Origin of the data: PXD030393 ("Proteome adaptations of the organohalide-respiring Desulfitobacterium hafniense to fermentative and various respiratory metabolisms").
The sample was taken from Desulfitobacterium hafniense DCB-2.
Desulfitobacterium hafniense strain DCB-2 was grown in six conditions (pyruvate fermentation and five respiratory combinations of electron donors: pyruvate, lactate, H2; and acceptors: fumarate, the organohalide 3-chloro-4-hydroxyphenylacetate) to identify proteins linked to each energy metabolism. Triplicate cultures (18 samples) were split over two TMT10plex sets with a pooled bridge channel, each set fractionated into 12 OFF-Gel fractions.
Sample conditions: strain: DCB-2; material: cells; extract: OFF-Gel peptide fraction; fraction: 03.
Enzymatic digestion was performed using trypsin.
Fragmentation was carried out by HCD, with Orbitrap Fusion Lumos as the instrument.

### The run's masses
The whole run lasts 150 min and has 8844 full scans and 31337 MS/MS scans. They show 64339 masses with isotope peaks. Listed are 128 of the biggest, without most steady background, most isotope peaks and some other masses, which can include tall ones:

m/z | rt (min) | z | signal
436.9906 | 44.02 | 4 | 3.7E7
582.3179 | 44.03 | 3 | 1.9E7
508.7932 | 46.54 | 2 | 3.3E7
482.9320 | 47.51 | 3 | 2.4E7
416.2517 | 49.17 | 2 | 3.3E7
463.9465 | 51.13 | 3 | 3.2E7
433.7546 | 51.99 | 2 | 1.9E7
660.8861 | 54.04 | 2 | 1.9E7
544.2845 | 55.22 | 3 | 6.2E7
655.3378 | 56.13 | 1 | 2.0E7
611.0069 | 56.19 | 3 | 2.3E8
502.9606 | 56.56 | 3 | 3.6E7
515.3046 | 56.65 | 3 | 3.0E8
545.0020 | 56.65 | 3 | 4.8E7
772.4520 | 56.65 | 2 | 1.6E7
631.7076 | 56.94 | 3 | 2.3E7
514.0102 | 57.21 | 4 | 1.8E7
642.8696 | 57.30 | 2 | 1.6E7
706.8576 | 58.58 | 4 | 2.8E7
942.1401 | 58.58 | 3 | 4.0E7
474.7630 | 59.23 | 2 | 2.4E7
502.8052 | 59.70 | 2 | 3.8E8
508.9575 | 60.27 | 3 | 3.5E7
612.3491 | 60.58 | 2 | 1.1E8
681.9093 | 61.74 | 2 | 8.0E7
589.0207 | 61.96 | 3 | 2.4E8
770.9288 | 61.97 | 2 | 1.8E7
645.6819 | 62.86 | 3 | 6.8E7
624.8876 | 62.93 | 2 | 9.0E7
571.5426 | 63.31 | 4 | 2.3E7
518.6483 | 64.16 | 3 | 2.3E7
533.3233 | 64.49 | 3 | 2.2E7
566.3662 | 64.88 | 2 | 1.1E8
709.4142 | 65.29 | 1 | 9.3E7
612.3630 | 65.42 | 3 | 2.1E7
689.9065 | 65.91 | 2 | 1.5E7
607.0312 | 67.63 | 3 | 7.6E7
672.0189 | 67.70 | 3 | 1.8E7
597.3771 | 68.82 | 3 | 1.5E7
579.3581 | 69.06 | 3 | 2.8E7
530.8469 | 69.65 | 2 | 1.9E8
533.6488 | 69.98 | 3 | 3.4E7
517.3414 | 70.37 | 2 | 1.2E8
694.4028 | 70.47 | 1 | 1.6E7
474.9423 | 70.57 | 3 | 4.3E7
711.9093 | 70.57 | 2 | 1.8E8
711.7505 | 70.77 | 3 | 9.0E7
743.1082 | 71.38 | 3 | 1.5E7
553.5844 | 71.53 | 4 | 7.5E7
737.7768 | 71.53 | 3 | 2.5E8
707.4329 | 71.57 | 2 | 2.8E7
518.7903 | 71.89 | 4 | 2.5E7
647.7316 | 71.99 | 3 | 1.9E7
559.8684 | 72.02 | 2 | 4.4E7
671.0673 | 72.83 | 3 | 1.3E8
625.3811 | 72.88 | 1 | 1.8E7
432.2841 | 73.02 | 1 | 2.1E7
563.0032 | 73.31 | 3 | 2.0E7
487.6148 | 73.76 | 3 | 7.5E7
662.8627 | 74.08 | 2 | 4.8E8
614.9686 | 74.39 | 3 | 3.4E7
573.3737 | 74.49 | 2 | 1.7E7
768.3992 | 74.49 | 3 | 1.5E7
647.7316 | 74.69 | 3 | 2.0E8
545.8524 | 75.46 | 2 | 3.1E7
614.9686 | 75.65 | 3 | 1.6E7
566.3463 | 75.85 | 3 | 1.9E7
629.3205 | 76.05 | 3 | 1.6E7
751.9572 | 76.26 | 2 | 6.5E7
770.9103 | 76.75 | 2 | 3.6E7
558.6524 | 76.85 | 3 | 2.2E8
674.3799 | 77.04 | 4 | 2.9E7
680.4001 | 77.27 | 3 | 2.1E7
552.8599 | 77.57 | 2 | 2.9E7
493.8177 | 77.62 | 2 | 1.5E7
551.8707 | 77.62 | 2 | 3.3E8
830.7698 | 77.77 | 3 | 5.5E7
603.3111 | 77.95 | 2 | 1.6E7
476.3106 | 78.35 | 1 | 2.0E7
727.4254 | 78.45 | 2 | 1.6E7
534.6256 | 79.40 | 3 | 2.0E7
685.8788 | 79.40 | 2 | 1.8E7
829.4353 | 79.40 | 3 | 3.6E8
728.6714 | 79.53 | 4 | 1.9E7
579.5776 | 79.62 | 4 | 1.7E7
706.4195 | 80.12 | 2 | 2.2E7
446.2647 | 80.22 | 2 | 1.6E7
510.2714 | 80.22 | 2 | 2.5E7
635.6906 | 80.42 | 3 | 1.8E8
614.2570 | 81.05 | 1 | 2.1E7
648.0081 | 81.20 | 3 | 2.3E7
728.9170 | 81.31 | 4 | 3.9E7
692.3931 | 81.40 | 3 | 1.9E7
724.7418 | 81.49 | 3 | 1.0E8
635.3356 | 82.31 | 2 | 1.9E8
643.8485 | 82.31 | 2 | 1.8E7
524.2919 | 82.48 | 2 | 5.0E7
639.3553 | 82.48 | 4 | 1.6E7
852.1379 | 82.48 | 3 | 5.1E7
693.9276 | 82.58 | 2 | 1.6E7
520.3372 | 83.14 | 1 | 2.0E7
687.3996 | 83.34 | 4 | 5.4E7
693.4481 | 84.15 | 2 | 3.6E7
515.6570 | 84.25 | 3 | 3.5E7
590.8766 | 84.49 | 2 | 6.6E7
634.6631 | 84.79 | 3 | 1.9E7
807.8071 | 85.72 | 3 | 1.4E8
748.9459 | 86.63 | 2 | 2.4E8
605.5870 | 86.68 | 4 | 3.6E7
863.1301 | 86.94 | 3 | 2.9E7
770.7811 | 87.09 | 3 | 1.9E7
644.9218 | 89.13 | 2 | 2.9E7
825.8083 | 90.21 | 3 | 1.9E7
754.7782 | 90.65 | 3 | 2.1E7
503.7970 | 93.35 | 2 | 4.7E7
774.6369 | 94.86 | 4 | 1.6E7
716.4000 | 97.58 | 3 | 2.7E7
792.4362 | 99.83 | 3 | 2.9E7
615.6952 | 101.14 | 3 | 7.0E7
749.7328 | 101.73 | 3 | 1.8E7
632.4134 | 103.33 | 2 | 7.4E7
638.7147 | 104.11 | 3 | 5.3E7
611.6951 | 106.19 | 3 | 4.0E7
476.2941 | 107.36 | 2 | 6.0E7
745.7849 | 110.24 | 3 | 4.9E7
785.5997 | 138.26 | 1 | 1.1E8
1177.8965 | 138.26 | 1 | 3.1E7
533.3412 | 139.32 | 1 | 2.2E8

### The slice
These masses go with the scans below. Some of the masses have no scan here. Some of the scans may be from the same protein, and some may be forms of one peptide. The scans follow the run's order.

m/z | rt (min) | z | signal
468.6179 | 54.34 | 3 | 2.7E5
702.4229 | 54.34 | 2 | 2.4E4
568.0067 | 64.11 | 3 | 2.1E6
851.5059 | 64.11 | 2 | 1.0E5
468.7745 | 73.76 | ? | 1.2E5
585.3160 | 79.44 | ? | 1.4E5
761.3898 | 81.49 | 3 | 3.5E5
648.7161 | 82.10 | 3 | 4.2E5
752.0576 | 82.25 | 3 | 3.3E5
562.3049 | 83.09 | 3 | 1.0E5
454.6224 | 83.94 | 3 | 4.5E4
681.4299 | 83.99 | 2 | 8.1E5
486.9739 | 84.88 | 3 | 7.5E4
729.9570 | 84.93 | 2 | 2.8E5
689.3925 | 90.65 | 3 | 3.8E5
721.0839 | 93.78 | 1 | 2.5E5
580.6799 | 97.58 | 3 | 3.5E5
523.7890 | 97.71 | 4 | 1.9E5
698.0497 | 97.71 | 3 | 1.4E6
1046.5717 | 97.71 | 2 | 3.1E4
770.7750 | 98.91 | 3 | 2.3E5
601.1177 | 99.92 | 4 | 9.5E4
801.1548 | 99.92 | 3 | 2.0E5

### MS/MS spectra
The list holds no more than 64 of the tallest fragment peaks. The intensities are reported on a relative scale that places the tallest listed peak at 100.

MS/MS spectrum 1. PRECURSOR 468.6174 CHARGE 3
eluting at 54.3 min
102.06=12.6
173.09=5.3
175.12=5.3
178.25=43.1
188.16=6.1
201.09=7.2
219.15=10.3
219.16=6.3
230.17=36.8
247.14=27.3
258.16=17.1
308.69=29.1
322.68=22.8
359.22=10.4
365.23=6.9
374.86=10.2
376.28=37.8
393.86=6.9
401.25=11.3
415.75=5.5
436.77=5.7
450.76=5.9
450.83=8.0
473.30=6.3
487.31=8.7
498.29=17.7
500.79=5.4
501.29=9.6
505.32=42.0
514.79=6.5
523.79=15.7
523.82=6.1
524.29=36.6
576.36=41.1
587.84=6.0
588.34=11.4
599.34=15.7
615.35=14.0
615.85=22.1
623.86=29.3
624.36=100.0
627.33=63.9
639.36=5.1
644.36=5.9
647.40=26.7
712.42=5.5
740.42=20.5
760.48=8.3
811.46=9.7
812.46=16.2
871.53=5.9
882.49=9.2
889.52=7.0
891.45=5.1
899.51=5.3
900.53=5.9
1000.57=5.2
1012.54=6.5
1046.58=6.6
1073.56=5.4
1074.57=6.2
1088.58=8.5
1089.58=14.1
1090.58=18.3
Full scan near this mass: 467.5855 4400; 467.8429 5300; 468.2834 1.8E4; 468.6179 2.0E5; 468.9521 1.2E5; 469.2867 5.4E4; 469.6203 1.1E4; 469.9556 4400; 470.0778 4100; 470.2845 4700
Best hit: [TMT6plex]-EREIAAEK[TMT6plex]
Confidence: almost certain, 99%
From: 4Fe-4S ferredoxin iron-sulfur binding domain protein (Dhaf_3152, B8G1C2)
Interpreted peaks:
- 102.06: imm. E
- 230.17: whole tag
- 258.16: b2++
- 322.68: b3++
- 359.22: b1+
- 376.28: y1+
- 487.31: y2-H2O+
- 498.29: b2-NH3+
- 505.32: y2+
- 514.79: b7++
- 576.36: y3+
- 627.33: b3-NH3+
- 644.36: b3+
- 647.40: y4+
- 740.42: b4-NH3+
- 760.48: y5+
- 811.46: b5-NH3+
- 871.53: a6+
- 882.49: b6-NH3+
- 899.51: b6+
- 900.53: b6+ isotope

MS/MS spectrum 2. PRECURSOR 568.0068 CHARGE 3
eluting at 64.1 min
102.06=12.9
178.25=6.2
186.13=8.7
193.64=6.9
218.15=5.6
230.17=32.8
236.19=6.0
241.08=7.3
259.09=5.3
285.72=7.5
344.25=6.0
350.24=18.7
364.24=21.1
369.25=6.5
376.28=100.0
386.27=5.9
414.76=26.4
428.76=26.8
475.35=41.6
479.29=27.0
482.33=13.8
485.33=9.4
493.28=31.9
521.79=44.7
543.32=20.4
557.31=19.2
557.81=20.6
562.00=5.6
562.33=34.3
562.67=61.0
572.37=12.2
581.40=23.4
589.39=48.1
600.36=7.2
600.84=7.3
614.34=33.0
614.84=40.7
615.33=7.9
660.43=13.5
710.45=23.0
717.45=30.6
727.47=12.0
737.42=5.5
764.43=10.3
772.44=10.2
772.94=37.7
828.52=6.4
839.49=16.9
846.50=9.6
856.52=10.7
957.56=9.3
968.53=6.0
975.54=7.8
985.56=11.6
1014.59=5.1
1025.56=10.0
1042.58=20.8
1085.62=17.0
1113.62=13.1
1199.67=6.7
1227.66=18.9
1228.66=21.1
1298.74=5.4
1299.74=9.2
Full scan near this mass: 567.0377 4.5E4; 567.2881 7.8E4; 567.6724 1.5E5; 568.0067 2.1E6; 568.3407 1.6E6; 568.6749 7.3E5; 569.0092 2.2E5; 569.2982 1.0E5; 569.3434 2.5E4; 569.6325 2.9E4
Best hit: [TMT6plex]-RLVEEEGANVK[TMT6plex]
Confidence: almost certain, 99%
From: Pyruvate kinase (Dhaf_2755, B8FWG8)
Interpreted peaks:
- 102.06: imm. E
- 193.64: b1++
- 230.17: whole tag
- 241.08: internal-EE-H2O
- 259.09: internal-EE
- 364.24: b4++
- 376.28: y1+
- 386.27: b1+
- 428.76: b5++
- 475.35: y2+
- 482.33: b2-NH3+
- 493.28: b6++
- 521.79: b7++
- 557.31: b8++
- 557.81: b8++ isotope
- 562.00: p-H2O+++
- 562.33: p-NH3+++
- 562.67: p-NH3+++ isotope
- 572.37: y3-NH3+
- 581.40: b3-NH3+
- 589.39: y3+
- 614.34: b9++
- 614.84: b9++ isotope
- 660.43: y4+
- 710.45: b4-NH3+
- 717.45: y5+
- 727.47: b4+
- 828.52: a5+
- 839.49: b5-NH3+
- 846.50: y6+
- 856.52: b5+
- 957.56: a6+
- 968.53: b6-NH3+
- 975.54: y7+
- 985.56: b6+
- 1014.59: a7+
- 1025.56: b7-NH3+
- 1042.58: b7+
- 1085.62: a8+
- 1113.62: b8+
- 1199.67: a9+
- 1227.66: b9+
- 1228.66: b9+ isotope
- 1298.74: y10-H2O+

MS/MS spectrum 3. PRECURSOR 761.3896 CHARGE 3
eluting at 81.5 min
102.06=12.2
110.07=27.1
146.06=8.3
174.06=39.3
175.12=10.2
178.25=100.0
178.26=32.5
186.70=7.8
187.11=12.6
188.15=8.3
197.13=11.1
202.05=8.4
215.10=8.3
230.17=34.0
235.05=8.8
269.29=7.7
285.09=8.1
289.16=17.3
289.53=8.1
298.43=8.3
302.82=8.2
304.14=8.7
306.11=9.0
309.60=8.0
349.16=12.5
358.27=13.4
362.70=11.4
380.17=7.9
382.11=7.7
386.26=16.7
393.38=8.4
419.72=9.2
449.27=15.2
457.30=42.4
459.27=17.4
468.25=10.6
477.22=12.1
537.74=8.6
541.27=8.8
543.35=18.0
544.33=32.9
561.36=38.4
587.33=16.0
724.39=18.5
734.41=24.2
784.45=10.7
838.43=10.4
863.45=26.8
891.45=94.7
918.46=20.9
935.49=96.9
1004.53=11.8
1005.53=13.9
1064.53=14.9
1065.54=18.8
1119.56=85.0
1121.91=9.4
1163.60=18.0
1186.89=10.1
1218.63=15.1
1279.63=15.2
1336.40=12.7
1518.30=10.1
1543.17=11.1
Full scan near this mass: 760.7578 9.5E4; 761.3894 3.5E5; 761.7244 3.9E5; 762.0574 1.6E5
Best hit: [TMT6plex]-GVASW[Dioxidation]EIDVEPNHQGINR
Confidence: highly likely, 90%
From: SHOCT domain-containing protein (Dhaf_0980, B8FYF3)
Interpreted peaks:
- 102.06: imm. E
- 110.07: imm. H
- 175.12: y1+
- 187.11: internal-DV-CO
- 215.10: internal-DV
- 230.17: whole tag
- 289.16: y2+
- 306.11: internal-SW[Dioxidation]
- 349.16: internal-PNH
- 358.27: a2+
- 362.70: y6++
- 380.17: internal-NHQ
- 386.26: b2+
- 419.72: y7++
- 457.30: b3+
- 459.27: y4+
- 468.25: y8++
- 477.22: internal-PNHQ
- 544.33: b4+
- 587.33: y5+
- 724.39: y6+
- 838.43: y7+
- 863.45: a6+
- 891.45: b6+
- 918.46: y8-NH3+
- 935.49: y8+
- 1004.53: b7+
- 1005.53: b7+ isotope
- 1064.53: y9+
- 1065.54: y9+ isotope
- 1119.56: b8+
- 1163.60: y10+
- 1218.63: b9+

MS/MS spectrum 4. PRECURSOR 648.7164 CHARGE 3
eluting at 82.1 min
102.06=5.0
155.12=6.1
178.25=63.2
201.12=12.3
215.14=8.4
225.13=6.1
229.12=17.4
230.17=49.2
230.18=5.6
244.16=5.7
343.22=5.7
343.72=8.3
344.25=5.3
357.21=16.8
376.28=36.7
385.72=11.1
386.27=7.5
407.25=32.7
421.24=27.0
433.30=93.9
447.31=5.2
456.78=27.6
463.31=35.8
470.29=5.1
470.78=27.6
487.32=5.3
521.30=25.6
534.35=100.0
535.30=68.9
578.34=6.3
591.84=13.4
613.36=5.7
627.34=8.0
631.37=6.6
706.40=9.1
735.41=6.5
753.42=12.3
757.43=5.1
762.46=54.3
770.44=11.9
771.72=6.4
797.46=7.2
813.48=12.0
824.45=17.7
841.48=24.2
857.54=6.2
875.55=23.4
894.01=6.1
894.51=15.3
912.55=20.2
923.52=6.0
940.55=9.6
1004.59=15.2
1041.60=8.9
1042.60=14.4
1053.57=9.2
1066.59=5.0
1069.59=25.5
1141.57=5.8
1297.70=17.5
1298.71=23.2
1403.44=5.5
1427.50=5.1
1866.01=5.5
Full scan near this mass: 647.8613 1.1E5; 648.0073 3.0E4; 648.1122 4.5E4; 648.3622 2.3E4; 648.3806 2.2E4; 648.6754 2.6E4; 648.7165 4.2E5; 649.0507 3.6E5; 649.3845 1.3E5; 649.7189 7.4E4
Best hit: [TMT6plex]-RTPEGAVELDLTGK[TMT6plex]
Confidence: almost certain, 99%
From: YlxR domain-containing protein (Dhaf_3678, B8FR08)
Interpreted peaks:
- 102.06: imm. E
- 201.12: internal-VE-CO
- 215.14: internal-LT
- 229.12: internal-VE
- 230.17: whole tag
- 244.16: b2++
- 357.21: b4++
- 376.28: y1+
- 385.72: b5++
- 386.27: b1+
- 421.24: b6++
- 433.30: y2+
- 470.29: b2-NH3+
- 470.78: b7++
- 487.32: b2+
- 534.35: y3+
- 535.30: b8++
- 591.84: b9++
- 753.42: b5-NH3+
- 762.46: y5+
- 770.44: b5+
- 813.48: a6+
- 824.45: b6-NH3+
- 841.48: b6+
- 857.54: y6-H2O+
- 875.55: y6+
- 912.55: a7+
- 923.52: b7-NH3+
- 940.55: b7+
- 1004.59: y7+
- 1041.60: a8+
- 1069.59: b8+
- 1297.70: b10+
- 1298.71: b10+ isotope

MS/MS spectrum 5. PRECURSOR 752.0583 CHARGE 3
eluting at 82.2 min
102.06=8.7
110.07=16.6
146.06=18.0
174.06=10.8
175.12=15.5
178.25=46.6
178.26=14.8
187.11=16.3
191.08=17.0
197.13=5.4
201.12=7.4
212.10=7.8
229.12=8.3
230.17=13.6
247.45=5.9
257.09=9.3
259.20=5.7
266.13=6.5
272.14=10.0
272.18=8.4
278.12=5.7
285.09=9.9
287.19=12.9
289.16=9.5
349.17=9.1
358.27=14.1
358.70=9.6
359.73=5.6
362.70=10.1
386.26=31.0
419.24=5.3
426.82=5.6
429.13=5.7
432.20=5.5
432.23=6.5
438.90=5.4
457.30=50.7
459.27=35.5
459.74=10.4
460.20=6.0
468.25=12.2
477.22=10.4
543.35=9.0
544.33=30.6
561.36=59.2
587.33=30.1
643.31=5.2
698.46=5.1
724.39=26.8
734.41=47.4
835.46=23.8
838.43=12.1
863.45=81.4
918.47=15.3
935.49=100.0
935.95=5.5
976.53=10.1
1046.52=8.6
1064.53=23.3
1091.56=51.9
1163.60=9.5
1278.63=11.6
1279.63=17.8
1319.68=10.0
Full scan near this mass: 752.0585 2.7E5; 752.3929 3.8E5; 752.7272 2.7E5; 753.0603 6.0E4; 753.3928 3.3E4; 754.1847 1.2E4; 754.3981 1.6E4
Against scan 3, the neutral mass is about 27.99 Da lighter. Shared peaks include that scan's y5+, y6+, y6++, y7+, y8+, y8++, y9+ and y10+. Shifted by that mass: that scan's b6+ to 863.45, b7+ to 976.53, b8+ to 1091.56.
Best hit: [TMT6plex]-GVASW[Trp->Kynurenin]EIDVEPNHQGINR
Confidence: highly likely, 90%
From: SHOCT domain-containing protein (Dhaf_0980, B8FYF3)
Interpreted peaks:
- 102.06: imm. E
- 110.07: imm. H
- 175.12: y1+
- 201.12: internal-ID-CO
- 212.10: internal-PN
- 229.12: internal-ID
- 230.17: whole tag
- 259.20: a1+
- 266.13: internal-HQ
- 272.14: y2-NH3+
- 278.12: internal-SW[Trp->Kynurenin]
- 287.19: b1+
- 289.16: y2+
- 349.17: internal-PNH
- 358.27: a2+
- 362.70: y6++
- 386.26: b2+
- 457.30: b3+
- 459.27: y4+
- 459.74: y8-NH3++
- 468.25: y8++
- 477.22: internal-PNHQ
- 544.33: b4+
- 587.33: y5+
- 724.39: y6+
- 734.41: b5+
- 835.46: a6+
- 838.43: y7+
- 863.45: b6+
- 918.47: y8-NH3+
- 935.49: y8+
- 976.53: b7+
- 1046.52: y9-H2O+
- 1064.53: y9+
- 1091.56: b8+
- 1163.60: y10+
- 1278.63: y11+
- 1279.63: y11+ isotope
- 1319.68: b10+

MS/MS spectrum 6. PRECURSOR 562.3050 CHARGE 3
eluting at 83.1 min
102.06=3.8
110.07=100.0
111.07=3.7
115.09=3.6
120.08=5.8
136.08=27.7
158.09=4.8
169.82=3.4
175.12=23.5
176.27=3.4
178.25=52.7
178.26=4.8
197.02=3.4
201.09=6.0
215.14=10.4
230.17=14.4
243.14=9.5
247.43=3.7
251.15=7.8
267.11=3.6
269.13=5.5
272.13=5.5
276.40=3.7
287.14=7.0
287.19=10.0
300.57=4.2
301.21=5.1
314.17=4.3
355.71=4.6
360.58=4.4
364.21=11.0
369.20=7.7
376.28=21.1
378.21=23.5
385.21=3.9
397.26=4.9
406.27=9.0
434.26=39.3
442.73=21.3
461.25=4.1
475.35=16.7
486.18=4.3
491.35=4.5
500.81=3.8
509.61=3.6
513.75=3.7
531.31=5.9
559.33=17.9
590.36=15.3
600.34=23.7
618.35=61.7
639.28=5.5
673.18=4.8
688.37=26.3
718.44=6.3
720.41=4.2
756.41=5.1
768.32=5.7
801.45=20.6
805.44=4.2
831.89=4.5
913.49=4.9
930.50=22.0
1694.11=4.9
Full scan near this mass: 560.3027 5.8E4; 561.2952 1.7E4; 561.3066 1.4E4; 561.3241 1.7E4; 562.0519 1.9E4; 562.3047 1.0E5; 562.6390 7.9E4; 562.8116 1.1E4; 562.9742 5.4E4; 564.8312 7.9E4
Best hit: [TMT6plex]-GFPSHEIEAAIER
Confidence: almost certain, 99%
From: Regulatory protein RecX (recX, B8G067)
Interpreted peaks:
- 102.06: imm. E
- 110.07: imm. H
- 120.08: imm. F
- 158.09: y1-NH3+
- 175.12: y1+
- 201.09: internal-EA
- 215.14: internal-EI-CO
- 230.17: whole tag
- 243.14: internal-EI
- 267.11: internal-HE
- 272.13: internal-EAA
- 287.14: y2-NH3+
- 287.19: b1+
- 314.17: internal-IEA
- 369.20: b5-H2O++
- 378.21: b5++
- 385.21: internal-IEAA
- 406.27: a2+
- 434.26: b2+
- 442.73: b6++
- 531.31: b3+
- 559.33: y5+
- 590.36: a4+
- 600.34: b4-H2O+
- 618.35: b4+
- 688.37: y6+
- 801.45: y7+
- 930.50: y8+

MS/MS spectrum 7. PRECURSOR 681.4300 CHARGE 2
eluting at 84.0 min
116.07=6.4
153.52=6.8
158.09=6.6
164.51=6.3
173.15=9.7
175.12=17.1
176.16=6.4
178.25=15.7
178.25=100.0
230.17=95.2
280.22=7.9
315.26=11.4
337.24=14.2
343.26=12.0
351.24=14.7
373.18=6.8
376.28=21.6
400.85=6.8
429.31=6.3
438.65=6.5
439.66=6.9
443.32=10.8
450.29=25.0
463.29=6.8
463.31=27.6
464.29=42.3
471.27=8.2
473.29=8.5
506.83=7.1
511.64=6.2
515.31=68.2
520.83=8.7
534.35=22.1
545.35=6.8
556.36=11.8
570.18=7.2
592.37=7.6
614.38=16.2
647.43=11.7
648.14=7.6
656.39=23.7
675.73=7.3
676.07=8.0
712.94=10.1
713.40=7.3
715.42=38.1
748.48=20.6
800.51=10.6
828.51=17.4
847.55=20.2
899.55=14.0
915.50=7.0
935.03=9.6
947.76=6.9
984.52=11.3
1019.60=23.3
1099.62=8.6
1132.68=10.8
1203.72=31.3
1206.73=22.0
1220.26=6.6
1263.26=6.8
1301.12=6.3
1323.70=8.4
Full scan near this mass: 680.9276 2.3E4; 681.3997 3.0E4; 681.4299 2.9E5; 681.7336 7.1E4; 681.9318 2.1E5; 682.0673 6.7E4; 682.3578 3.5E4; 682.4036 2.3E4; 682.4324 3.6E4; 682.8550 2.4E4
Best hit: [TMT6plex]-IGDVTIASK[TMT6plex]
Confidence: almost certain, 99%
From: CRISPR-associated protein TM1801 (Dhaf_2185, B8FSK8)
Interpreted peaks:
- 230.17: whole tag
- 315.26: a1+
- 343.26: b1+
- 373.18: internal-GDVT
- 376.28: y1+
- 463.31: y2+
- 515.31: b3+
- 534.35: y3+
- 614.38: b4+
- 647.43: y4+
- 715.42: b5+
- 748.48: y5+
- 800.51: a6+
- 828.51: b6+
- 847.55: y6+
- 899.55: b7+
- 1019.60: y8+

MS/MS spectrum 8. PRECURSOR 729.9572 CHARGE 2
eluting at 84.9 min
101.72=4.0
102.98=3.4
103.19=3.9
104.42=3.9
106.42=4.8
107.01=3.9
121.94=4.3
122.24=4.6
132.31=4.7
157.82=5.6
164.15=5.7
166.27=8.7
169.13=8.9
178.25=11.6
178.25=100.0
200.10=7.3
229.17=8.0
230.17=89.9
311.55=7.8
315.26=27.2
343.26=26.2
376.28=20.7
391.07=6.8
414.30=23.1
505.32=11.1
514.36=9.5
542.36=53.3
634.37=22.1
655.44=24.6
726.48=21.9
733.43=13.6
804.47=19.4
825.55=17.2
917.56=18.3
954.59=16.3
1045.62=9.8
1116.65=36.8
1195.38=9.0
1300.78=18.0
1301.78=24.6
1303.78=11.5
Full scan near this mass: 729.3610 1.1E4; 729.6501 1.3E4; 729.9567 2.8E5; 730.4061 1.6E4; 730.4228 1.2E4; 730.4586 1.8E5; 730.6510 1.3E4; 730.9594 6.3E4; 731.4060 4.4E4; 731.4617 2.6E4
Best hit: [TMT6plex]-IAQIAVEEK[TMT6plex]
Confidence: almost certain, 99%
From: Xylose isomerase domain protein TIM barrel (Dhaf_3723, B8FRH9)
Interpreted peaks:
- 200.10: internal-AQ
- 230.17: whole tag
- 315.26: a1+
- 343.26: b1+
- 376.28: y1+
- 414.30: b2+
- 505.32: y2+
- 514.36: a3+
- 542.36: b3+
- 634.37: y3+
- 655.44: b4+
- 726.48: b5+
- 733.43: y4+
- 804.47: y5+
- 825.55: b6+
- 917.56: y6+
- 954.59: b7+
- 1045.62: y7+
- 1116.65: y8+

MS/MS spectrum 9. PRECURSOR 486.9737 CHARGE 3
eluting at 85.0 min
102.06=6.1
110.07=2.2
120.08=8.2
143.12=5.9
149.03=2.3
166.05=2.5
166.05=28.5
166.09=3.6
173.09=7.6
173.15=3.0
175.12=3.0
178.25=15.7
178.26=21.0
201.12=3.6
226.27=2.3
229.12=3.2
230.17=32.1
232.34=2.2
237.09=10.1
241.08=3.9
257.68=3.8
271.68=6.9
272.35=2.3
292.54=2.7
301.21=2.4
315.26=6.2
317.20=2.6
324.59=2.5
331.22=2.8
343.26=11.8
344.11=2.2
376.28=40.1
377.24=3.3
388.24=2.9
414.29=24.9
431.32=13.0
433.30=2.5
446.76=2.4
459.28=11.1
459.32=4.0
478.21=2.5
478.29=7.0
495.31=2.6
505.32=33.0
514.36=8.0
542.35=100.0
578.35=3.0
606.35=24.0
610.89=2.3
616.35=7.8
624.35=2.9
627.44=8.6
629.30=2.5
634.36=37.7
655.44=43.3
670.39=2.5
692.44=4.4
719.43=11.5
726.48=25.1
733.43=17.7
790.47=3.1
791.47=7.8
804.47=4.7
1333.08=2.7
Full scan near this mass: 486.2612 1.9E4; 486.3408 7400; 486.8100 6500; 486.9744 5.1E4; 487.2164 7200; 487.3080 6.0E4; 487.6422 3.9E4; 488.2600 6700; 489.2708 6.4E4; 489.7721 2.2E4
Same neutral mass as scan 8, in a different charge state and at about the same time. The peaks in common include that scan's b3+, b4+, b5+, y1+, y2+, y3+, y4+ and y5+.
Best hit: [TMT6plex]-IAQIAVEEK[TMT6plex]
Confidence: almost certain, 99%
From: Xylose isomerase domain protein TIM barrel (Dhaf_3723, B8FRH9)
Interpreted peaks:
- 102.06: imm. E
- 201.12: internal-VE-CO
- 229.12: internal-VE
- 230.17: whole tag
- 315.26: a1+
- 343.26: b1+
- 376.28: y1+
- 414.29: b2+
- 459.28: y6++
- 505.32: y2+
- 514.36: a3+
- 542.35: b3+
- 616.35: y3-H2O+
- 627.44: a4+
- 634.36: y3+
- 655.44: b4+
- 726.48: b5+
- 733.43: y4+
- 804.47: y5+

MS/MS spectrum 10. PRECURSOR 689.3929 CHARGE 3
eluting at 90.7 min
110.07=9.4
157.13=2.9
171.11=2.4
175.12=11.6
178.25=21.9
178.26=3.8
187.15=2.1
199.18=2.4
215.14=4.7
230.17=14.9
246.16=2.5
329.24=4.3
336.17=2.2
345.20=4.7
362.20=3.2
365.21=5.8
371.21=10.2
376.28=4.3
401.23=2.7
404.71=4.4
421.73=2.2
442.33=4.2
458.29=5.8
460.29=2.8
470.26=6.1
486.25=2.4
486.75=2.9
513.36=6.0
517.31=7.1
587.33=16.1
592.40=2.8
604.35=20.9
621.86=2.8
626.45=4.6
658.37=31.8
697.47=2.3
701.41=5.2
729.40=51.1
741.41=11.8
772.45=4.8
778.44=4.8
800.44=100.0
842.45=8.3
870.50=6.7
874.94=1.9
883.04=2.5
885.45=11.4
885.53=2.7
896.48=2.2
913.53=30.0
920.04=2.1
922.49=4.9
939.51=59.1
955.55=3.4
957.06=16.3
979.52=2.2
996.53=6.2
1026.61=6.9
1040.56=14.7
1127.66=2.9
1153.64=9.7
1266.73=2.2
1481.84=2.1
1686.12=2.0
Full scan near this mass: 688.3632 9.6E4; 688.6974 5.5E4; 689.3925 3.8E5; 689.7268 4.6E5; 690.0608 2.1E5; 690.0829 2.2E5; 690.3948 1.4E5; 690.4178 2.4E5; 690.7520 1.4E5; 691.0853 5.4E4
Best hit: [TMT6plex]-DLEAAAILTPTHSGLTAR
Confidence: almost certain, 99%
From: Pyruvate kinase (Dhaf_2755, B8FWG8)
Interpreted peaks:
- 110.07: imm. H
- 171.11: internal-GL
- 175.12: y1+
- 187.15: internal-LT-CO
- 215.14: internal-LT
- 230.17: whole tag
- 246.16: y2+
- 336.17: internal-PTH
- 345.20: b1+
- 362.20: y7-H2O++
- 371.21: y7++
- 421.73: y8++
- 458.29: b2+
- 460.29: y4+
- 470.26: y9++
- 517.31: y5+
- 587.33: b3+
- 604.35: y6+
- 658.37: b4+
- 701.41: a5+
- 729.40: b5+
- 741.41: y7+
- 772.45: a6+
- 800.44: b6+
- 842.45: y8+
- 885.53: a7+
- 913.53: b7+
- 939.51: y9+
- 1026.61: b8+
- 1040.56: y10+
- 1127.66: b9+
- 1153.64: y11+
- 1266.73: y12+

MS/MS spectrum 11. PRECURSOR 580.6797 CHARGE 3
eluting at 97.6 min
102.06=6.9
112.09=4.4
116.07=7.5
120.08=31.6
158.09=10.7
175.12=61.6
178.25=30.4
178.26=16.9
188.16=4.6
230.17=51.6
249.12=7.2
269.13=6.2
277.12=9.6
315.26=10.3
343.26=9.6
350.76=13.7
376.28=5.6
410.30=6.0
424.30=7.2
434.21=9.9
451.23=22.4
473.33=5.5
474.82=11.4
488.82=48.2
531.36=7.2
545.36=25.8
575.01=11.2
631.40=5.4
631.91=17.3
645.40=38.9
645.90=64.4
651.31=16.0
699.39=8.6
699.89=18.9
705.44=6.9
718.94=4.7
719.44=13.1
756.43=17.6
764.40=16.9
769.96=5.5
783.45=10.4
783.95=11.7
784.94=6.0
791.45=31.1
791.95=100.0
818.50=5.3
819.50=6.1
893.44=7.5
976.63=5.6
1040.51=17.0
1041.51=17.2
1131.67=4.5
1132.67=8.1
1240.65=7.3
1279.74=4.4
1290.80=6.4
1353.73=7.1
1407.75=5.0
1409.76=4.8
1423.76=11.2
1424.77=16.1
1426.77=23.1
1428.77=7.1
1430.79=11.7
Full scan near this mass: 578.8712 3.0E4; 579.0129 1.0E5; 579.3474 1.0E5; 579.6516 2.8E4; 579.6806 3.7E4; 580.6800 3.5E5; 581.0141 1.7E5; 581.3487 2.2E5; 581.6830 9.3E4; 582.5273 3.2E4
Best hit: [TMT6plex]-LK[TMT6plex]FEIAEFER
Confidence: almost certain, 99%
From: PEGA domain-containing protein (Dhaf_4294, B8FUM9)
Interpreted peaks:
- 102.06: imm. E
- 112.09: imm. R-NH3
- 120.08: imm. F
- 158.09: y1-NH3+
- 175.12: y1+
- 230.17: whole tag
- 315.26: a1+
- 343.26: b1+
- 350.76: b2++
- 424.30: b3++
- 434.21: y3-NH3+
- 451.23: y3+
- 488.82: b4++
- 545.36: b5++
- 645.40: b7++
- 651.31: y5+
- 699.39: y9++
- 718.94: b8++
- 764.40: y6+
- 893.44: y7+
- 976.63: b4+
- 1040.51: y8+
- 1041.51: y8+ isotope

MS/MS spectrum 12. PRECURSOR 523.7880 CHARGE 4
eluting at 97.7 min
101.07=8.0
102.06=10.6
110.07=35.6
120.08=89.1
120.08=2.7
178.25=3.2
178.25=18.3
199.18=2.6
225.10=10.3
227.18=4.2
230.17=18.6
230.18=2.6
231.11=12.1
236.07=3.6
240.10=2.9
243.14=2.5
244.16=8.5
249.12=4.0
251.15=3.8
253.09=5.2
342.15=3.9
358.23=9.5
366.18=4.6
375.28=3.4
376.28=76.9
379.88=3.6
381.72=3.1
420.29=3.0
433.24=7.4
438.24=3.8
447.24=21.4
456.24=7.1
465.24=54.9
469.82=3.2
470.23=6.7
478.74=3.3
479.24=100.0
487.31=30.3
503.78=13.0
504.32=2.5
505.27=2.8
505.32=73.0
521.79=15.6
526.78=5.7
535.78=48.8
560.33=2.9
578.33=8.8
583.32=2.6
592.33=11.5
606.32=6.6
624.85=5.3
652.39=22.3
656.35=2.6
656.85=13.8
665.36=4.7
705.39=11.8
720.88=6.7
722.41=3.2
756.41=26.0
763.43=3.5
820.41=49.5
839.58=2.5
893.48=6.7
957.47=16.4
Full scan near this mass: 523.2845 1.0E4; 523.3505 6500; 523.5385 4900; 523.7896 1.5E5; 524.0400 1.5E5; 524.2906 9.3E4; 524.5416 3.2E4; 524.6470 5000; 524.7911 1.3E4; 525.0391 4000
Best hit: [TMT6plex]-QM[Oxidation]TVDHLIEQFEK[TMT6plex]
Confidence: almost certain, 99%
From: ABC transporter related (Dhaf_4551, B8FWQ4)
Interpreted peaks:
- 101.07: imm. Q
- 102.06: imm. E
- 110.07: imm. H
- 120.08: imm. F
- 199.18: internal-LI-CO
- 225.10: internal-DH-CO
- 227.18: internal-LI
- 230.17: whole tag
- 243.14: internal-IE
- 244.16: y2-H2O++
- 251.15: internal-HL
- 253.09: internal-DH
- 358.23: b1+
- 366.18: internal-DHL
- 376.28: y1+
- 381.72: y4-H2O++
- 470.23: b6-H2O++
- 479.24: b6++
- 487.31: y2-H2O+
- 505.27: b2+
- 505.32: y2+
- 526.78: b7-H2O++
- 535.78: b7++
- 578.33: a3+
- 583.32: b8-H2O++
- 592.33: b8++
- 606.32: b3+
- 652.39: y3+
- 656.85: b9++
- 705.39: b4+
- 720.88: b10++
- 756.41: b5-CH4SO+
- 763.43: y4-NH3+
- 820.41: b5+
- 893.48: b6-CH4SO+
- 957.47: b6+

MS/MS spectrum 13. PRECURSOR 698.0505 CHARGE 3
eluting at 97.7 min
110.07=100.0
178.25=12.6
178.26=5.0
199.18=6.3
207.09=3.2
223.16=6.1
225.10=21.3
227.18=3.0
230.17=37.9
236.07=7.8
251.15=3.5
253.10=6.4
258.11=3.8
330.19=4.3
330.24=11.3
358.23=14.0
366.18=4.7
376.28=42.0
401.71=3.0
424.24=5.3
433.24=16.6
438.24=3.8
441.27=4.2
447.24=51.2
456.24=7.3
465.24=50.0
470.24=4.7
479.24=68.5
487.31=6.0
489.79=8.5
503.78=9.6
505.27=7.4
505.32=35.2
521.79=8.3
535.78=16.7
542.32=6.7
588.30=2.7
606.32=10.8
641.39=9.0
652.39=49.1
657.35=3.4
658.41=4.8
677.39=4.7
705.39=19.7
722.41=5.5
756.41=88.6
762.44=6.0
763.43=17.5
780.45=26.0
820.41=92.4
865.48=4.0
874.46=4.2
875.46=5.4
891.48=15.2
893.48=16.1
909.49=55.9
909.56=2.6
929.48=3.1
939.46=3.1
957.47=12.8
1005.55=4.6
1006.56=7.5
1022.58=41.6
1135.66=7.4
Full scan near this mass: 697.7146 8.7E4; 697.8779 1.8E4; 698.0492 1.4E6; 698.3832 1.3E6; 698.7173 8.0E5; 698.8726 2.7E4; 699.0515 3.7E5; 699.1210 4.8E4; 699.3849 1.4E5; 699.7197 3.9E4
Same neutral mass as scan 12, at another charge and at about the same time. The peaks in common include that scan's b4+, b5+, b6+, b6++, b7++, y1+, y2+ and y3+.
Best hit: [TMT6plex]-QM[Oxidation]TVDHLIEQFEK[TMT6plex]
Confidence: almost certain, 99%
From: ABC transporter related (Dhaf_4551, B8FWQ4)
Interpreted peaks:
- 110.07: imm. H
- 199.18: internal-LI-CO
- 223.16: internal-HL-CO
- 225.10: internal-DH-CO
- 227.18: internal-LI
- 230.17: whole tag
- 251.15: internal-HL
- 253.10: internal-DH
- 258.11: internal-EQ
- 330.24: a1+
- 358.23: b1+
- 366.18: internal-DHL
- 376.28: y1+
- 441.27: b2-CH4SO+
- 470.24: b6-H2O++
- 479.24: b6++
- 487.31: y2-H2O+
- 505.27: b2+
- 505.32: y2+
- 535.78: b7++
- 542.32: b3-CH4SO+
- 588.30: b3-H2O+
- 606.32: b3+
- 641.39: b4-CH4SO+
- 652.39: y3+
- 677.39: a4+
- 705.39: b4+
- 756.41: b5-CH4SO+
- 762.44: y4-H2O+
- 763.43: y4-NH3+
- 780.45: y4+
- 820.41: b5+
- 891.48: y5-H2O+
- 893.48: b6-CH4SO+
- 909.49: y5+
- 929.48: a6+
- 939.46: b6-H2O+
- 957.47: b6+
- 1005.55: y6-NH3+
- 1006.56: b7-CH4SO+
- 1022.58: y6+
- 1135.66: y7+

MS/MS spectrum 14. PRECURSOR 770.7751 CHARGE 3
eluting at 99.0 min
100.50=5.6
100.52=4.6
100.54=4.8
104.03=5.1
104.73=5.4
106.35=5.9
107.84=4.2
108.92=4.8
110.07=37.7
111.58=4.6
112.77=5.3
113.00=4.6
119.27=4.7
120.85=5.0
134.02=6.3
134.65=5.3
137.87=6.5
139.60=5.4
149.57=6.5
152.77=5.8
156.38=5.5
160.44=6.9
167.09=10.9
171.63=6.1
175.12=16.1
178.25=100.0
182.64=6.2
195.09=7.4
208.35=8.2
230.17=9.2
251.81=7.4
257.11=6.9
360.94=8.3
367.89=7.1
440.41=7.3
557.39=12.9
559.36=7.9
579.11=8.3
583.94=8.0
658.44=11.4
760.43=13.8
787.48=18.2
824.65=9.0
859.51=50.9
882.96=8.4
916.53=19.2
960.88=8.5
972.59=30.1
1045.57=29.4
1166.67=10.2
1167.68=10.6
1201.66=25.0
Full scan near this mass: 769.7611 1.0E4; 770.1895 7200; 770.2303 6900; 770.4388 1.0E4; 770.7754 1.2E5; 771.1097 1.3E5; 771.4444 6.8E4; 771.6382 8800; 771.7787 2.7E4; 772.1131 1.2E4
Best hit: [TMT6plex]-TLLTEEEVGHIVQSGTIVR
Confidence: almost certain, 99%
From: Transcriptional regulator, Crp/Fnr family (Dhaf_3158, B8G1C8)
Interpreted peaks:
- 110.07: imm. H
- 167.09: internal-GH-CO
- 175.12: y1+
- 195.09: internal-GH
- 230.17: whole tag
- 557.39: b3+
- 658.44: b4+
- 760.43: y7+
- 787.48: b5+
- 859.51: y8+
- 916.53: b6+
- 972.59: y9+
- 1045.57: b7+
- 1166.67: y11+
- 1167.68: y11+ isotope
- 1201.66: b9+

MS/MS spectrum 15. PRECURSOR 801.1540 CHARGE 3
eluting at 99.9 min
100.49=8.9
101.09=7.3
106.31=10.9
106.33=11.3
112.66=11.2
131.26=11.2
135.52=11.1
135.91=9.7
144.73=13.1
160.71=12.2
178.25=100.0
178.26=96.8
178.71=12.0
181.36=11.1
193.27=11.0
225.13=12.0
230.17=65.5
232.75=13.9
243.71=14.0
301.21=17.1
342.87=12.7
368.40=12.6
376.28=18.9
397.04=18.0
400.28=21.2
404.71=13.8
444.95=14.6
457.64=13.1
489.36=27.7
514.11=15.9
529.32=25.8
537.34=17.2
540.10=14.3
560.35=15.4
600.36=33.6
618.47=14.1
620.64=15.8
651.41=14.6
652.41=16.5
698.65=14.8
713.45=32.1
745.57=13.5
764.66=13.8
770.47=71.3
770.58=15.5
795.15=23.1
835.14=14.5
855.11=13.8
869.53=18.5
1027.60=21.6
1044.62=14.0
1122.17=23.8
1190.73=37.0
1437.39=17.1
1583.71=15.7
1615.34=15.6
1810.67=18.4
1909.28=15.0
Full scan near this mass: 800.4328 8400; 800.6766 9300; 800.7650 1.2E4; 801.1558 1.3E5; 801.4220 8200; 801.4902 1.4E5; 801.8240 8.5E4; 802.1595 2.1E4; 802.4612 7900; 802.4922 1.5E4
Best hit: [TMT6plex]-AVEALGVASALAEEQK[TMT6plex]K[TMT6plex]
Confidence: almost certain, 99%
From: Methylated-DNA--protein-cysteine methyltransferase (Dhaf_1333, B8G271)
Interpreted peaks:
- 230.17: whole tag
- 301.21: b1+
- 376.28: y1+
- 400.28: b2+
- 529.32: b3+
- 560.35: y5++
- 600.36: b4+
- 652.41: y7++
- 713.45: b5+
- 770.47: b6+
- 795.15: p-H2O+++
- 869.53: b7+
- 1027.60: b9+
- 1190.73: y6+

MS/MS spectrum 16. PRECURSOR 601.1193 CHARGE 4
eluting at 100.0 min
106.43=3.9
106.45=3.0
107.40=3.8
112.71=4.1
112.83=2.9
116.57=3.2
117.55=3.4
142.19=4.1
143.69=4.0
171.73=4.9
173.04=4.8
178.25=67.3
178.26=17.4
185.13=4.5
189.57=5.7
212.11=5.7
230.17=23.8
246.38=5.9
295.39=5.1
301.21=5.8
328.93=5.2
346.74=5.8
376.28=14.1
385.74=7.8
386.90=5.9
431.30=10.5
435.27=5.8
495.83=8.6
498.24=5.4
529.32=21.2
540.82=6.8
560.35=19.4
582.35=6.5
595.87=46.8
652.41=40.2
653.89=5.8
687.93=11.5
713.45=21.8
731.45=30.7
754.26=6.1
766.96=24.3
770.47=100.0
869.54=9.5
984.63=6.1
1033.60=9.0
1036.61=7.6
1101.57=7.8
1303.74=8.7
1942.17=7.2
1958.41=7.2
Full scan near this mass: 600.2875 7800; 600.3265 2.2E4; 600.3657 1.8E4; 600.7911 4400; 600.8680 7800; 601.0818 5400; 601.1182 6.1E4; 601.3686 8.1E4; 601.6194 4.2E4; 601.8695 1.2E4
The same neutral mass as scan 15, at another charge and at about the same time. The peaks in common include that scan's b1+, b3+, b5+, b6+, b7+, y1+, y5++ and y7++.
Best hit: [TMT6plex]-AVEALGVASALAEEQK[TMT6plex]K[TMT6plex]
Confidence: almost certain, 99%
From: Methylated-DNA--protein-cysteine methyltransferase (Dhaf_1333, B8G271)
Interpreted peaks:
- 185.13: internal-AL
- 230.17: whole tag
- 301.21: b1+
- 376.28: y1+
- 431.30: y3++
- 435.27: y7+++
- 495.83: y4++
- 529.32: b3+
- 560.35: y5++
- 582.35: b4-H2O+
- 595.87: y6++
- 652.41: y7++
- 687.93: y8++
- 713.45: b5+
- 731.45: y9++
- 766.96: y10++
- 770.47: b6+
- 869.54: b7+

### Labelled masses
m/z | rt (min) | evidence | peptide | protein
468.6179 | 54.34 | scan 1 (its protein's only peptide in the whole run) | [TMT6plex]-EREIAAEK[TMT6plex] | 4Fe-4S ferredoxin iron-sulfur binding domain protein (B8G1C2) (rests on one peptide)
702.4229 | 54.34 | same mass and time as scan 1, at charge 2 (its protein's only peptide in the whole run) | [TMT6plex]-EREIAAEK[TMT6plex] | 4Fe-4S ferredoxin iron-sulfur binding domain protein (B8G1C2) (rests on one peptide)
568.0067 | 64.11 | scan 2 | [TMT6plex]-RLVEEEGANVK[TMT6plex] | Pyruvate kinase (B8FWG8)
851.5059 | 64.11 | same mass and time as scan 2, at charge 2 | [TMT6plex]-RLVEEEGANVK[TMT6plex] | Pyruvate kinase (B8FWG8)
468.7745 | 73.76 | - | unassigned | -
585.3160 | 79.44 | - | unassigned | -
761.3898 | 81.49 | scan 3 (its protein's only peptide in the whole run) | [TMT6plex]-GVASW[Dioxidation]EIDVEPNHQGINR | SHOCT domain-containing protein (B8FYF3) (rests on one peptide)
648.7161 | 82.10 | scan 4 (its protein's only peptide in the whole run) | [TMT6plex]-RTPEGAVELDLTGK[TMT6plex] | YlxR domain-containing protein (B8FR08) (rests on one peptide)
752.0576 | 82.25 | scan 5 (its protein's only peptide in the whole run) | [TMT6plex]-GVASW[Trp->Kynurenin]EIDVEPNHQGINR | SHOCT domain-containing protein (B8FYF3) (rests on one peptide)
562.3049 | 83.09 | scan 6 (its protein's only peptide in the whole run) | [TMT6plex]-GFPSHEIEAAIER | recX (rests on one peptide)
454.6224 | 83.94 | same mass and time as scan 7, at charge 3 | [TMT6plex]-IGDVTIASK[TMT6plex] | CRISPR-associated protein TM1801 (B8FSK8)
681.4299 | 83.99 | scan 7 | [TMT6plex]-IGDVTIASK[TMT6plex] | CRISPR-associated protein TM1801 (B8FSK8)
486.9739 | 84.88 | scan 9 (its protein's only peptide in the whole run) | [TMT6plex]-IAQIAVEEK[TMT6plex] | Xylose isomerase domain protein TIM barrel (B8FRH9) (rests on one peptide)
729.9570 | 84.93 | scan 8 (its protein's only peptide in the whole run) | [TMT6plex]-IAQIAVEEK[TMT6plex] | Xylose isomerase domain protein TIM barrel (B8FRH9) (rests on one peptide)
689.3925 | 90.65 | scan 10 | [TMT6plex]-DLEAAAILTPTHSGLTAR | Pyruvate kinase (B8FWG8)
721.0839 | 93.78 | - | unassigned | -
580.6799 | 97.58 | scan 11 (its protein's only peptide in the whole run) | [TMT6plex]-LK[TMT6plex]FEIAEFER | PEGA domain-containing protein (B8FUM9) (rests on one peptide)
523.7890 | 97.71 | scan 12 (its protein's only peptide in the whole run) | [TMT6plex]-QM[Oxidation]TVDHLIEQFEK[TMT6plex] | ABC transporter related (B8FWQ4) (rests on one peptide)
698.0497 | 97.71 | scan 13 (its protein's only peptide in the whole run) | [TMT6plex]-QM[Oxidation]TVDHLIEQFEK[TMT6plex] | ABC transporter related (B8FWQ4) (rests on one peptide)
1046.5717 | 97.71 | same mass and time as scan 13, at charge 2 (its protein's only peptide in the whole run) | [TMT6plex]-QM[Oxidation]TVDHLIEQFEK[TMT6plex] | ABC transporter related (B8FWQ4) (rests on one peptide)
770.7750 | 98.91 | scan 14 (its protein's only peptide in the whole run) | [TMT6plex]-TLLTEEEVGHIVQSGTIVR | Transcriptional regulator, Crp/Fnr family (B8G1C8) (rests on one peptide)
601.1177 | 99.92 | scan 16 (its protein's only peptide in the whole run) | [TMT6plex]-AVEALGVASALAEEQK[TMT6plex]K[TMT6plex] | Methylated-DNA--protein-cysteine methyltransferase (B8G271) (rests on one peptide)
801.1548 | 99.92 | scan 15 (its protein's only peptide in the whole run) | [TMT6plex]-AVEALGVASALAEEQK[TMT6plex]K[TMT6plex] | Methylated-DNA--protein-cysteine methyltransferase (B8G271) (rests on one peptide)

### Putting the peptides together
- Scans 2 and 10: 2 peptides of Pyruvate kinase (Dhaf_2755, B8FWG8). These scans cover residues 204-214 and 363-380 of its 577 residues.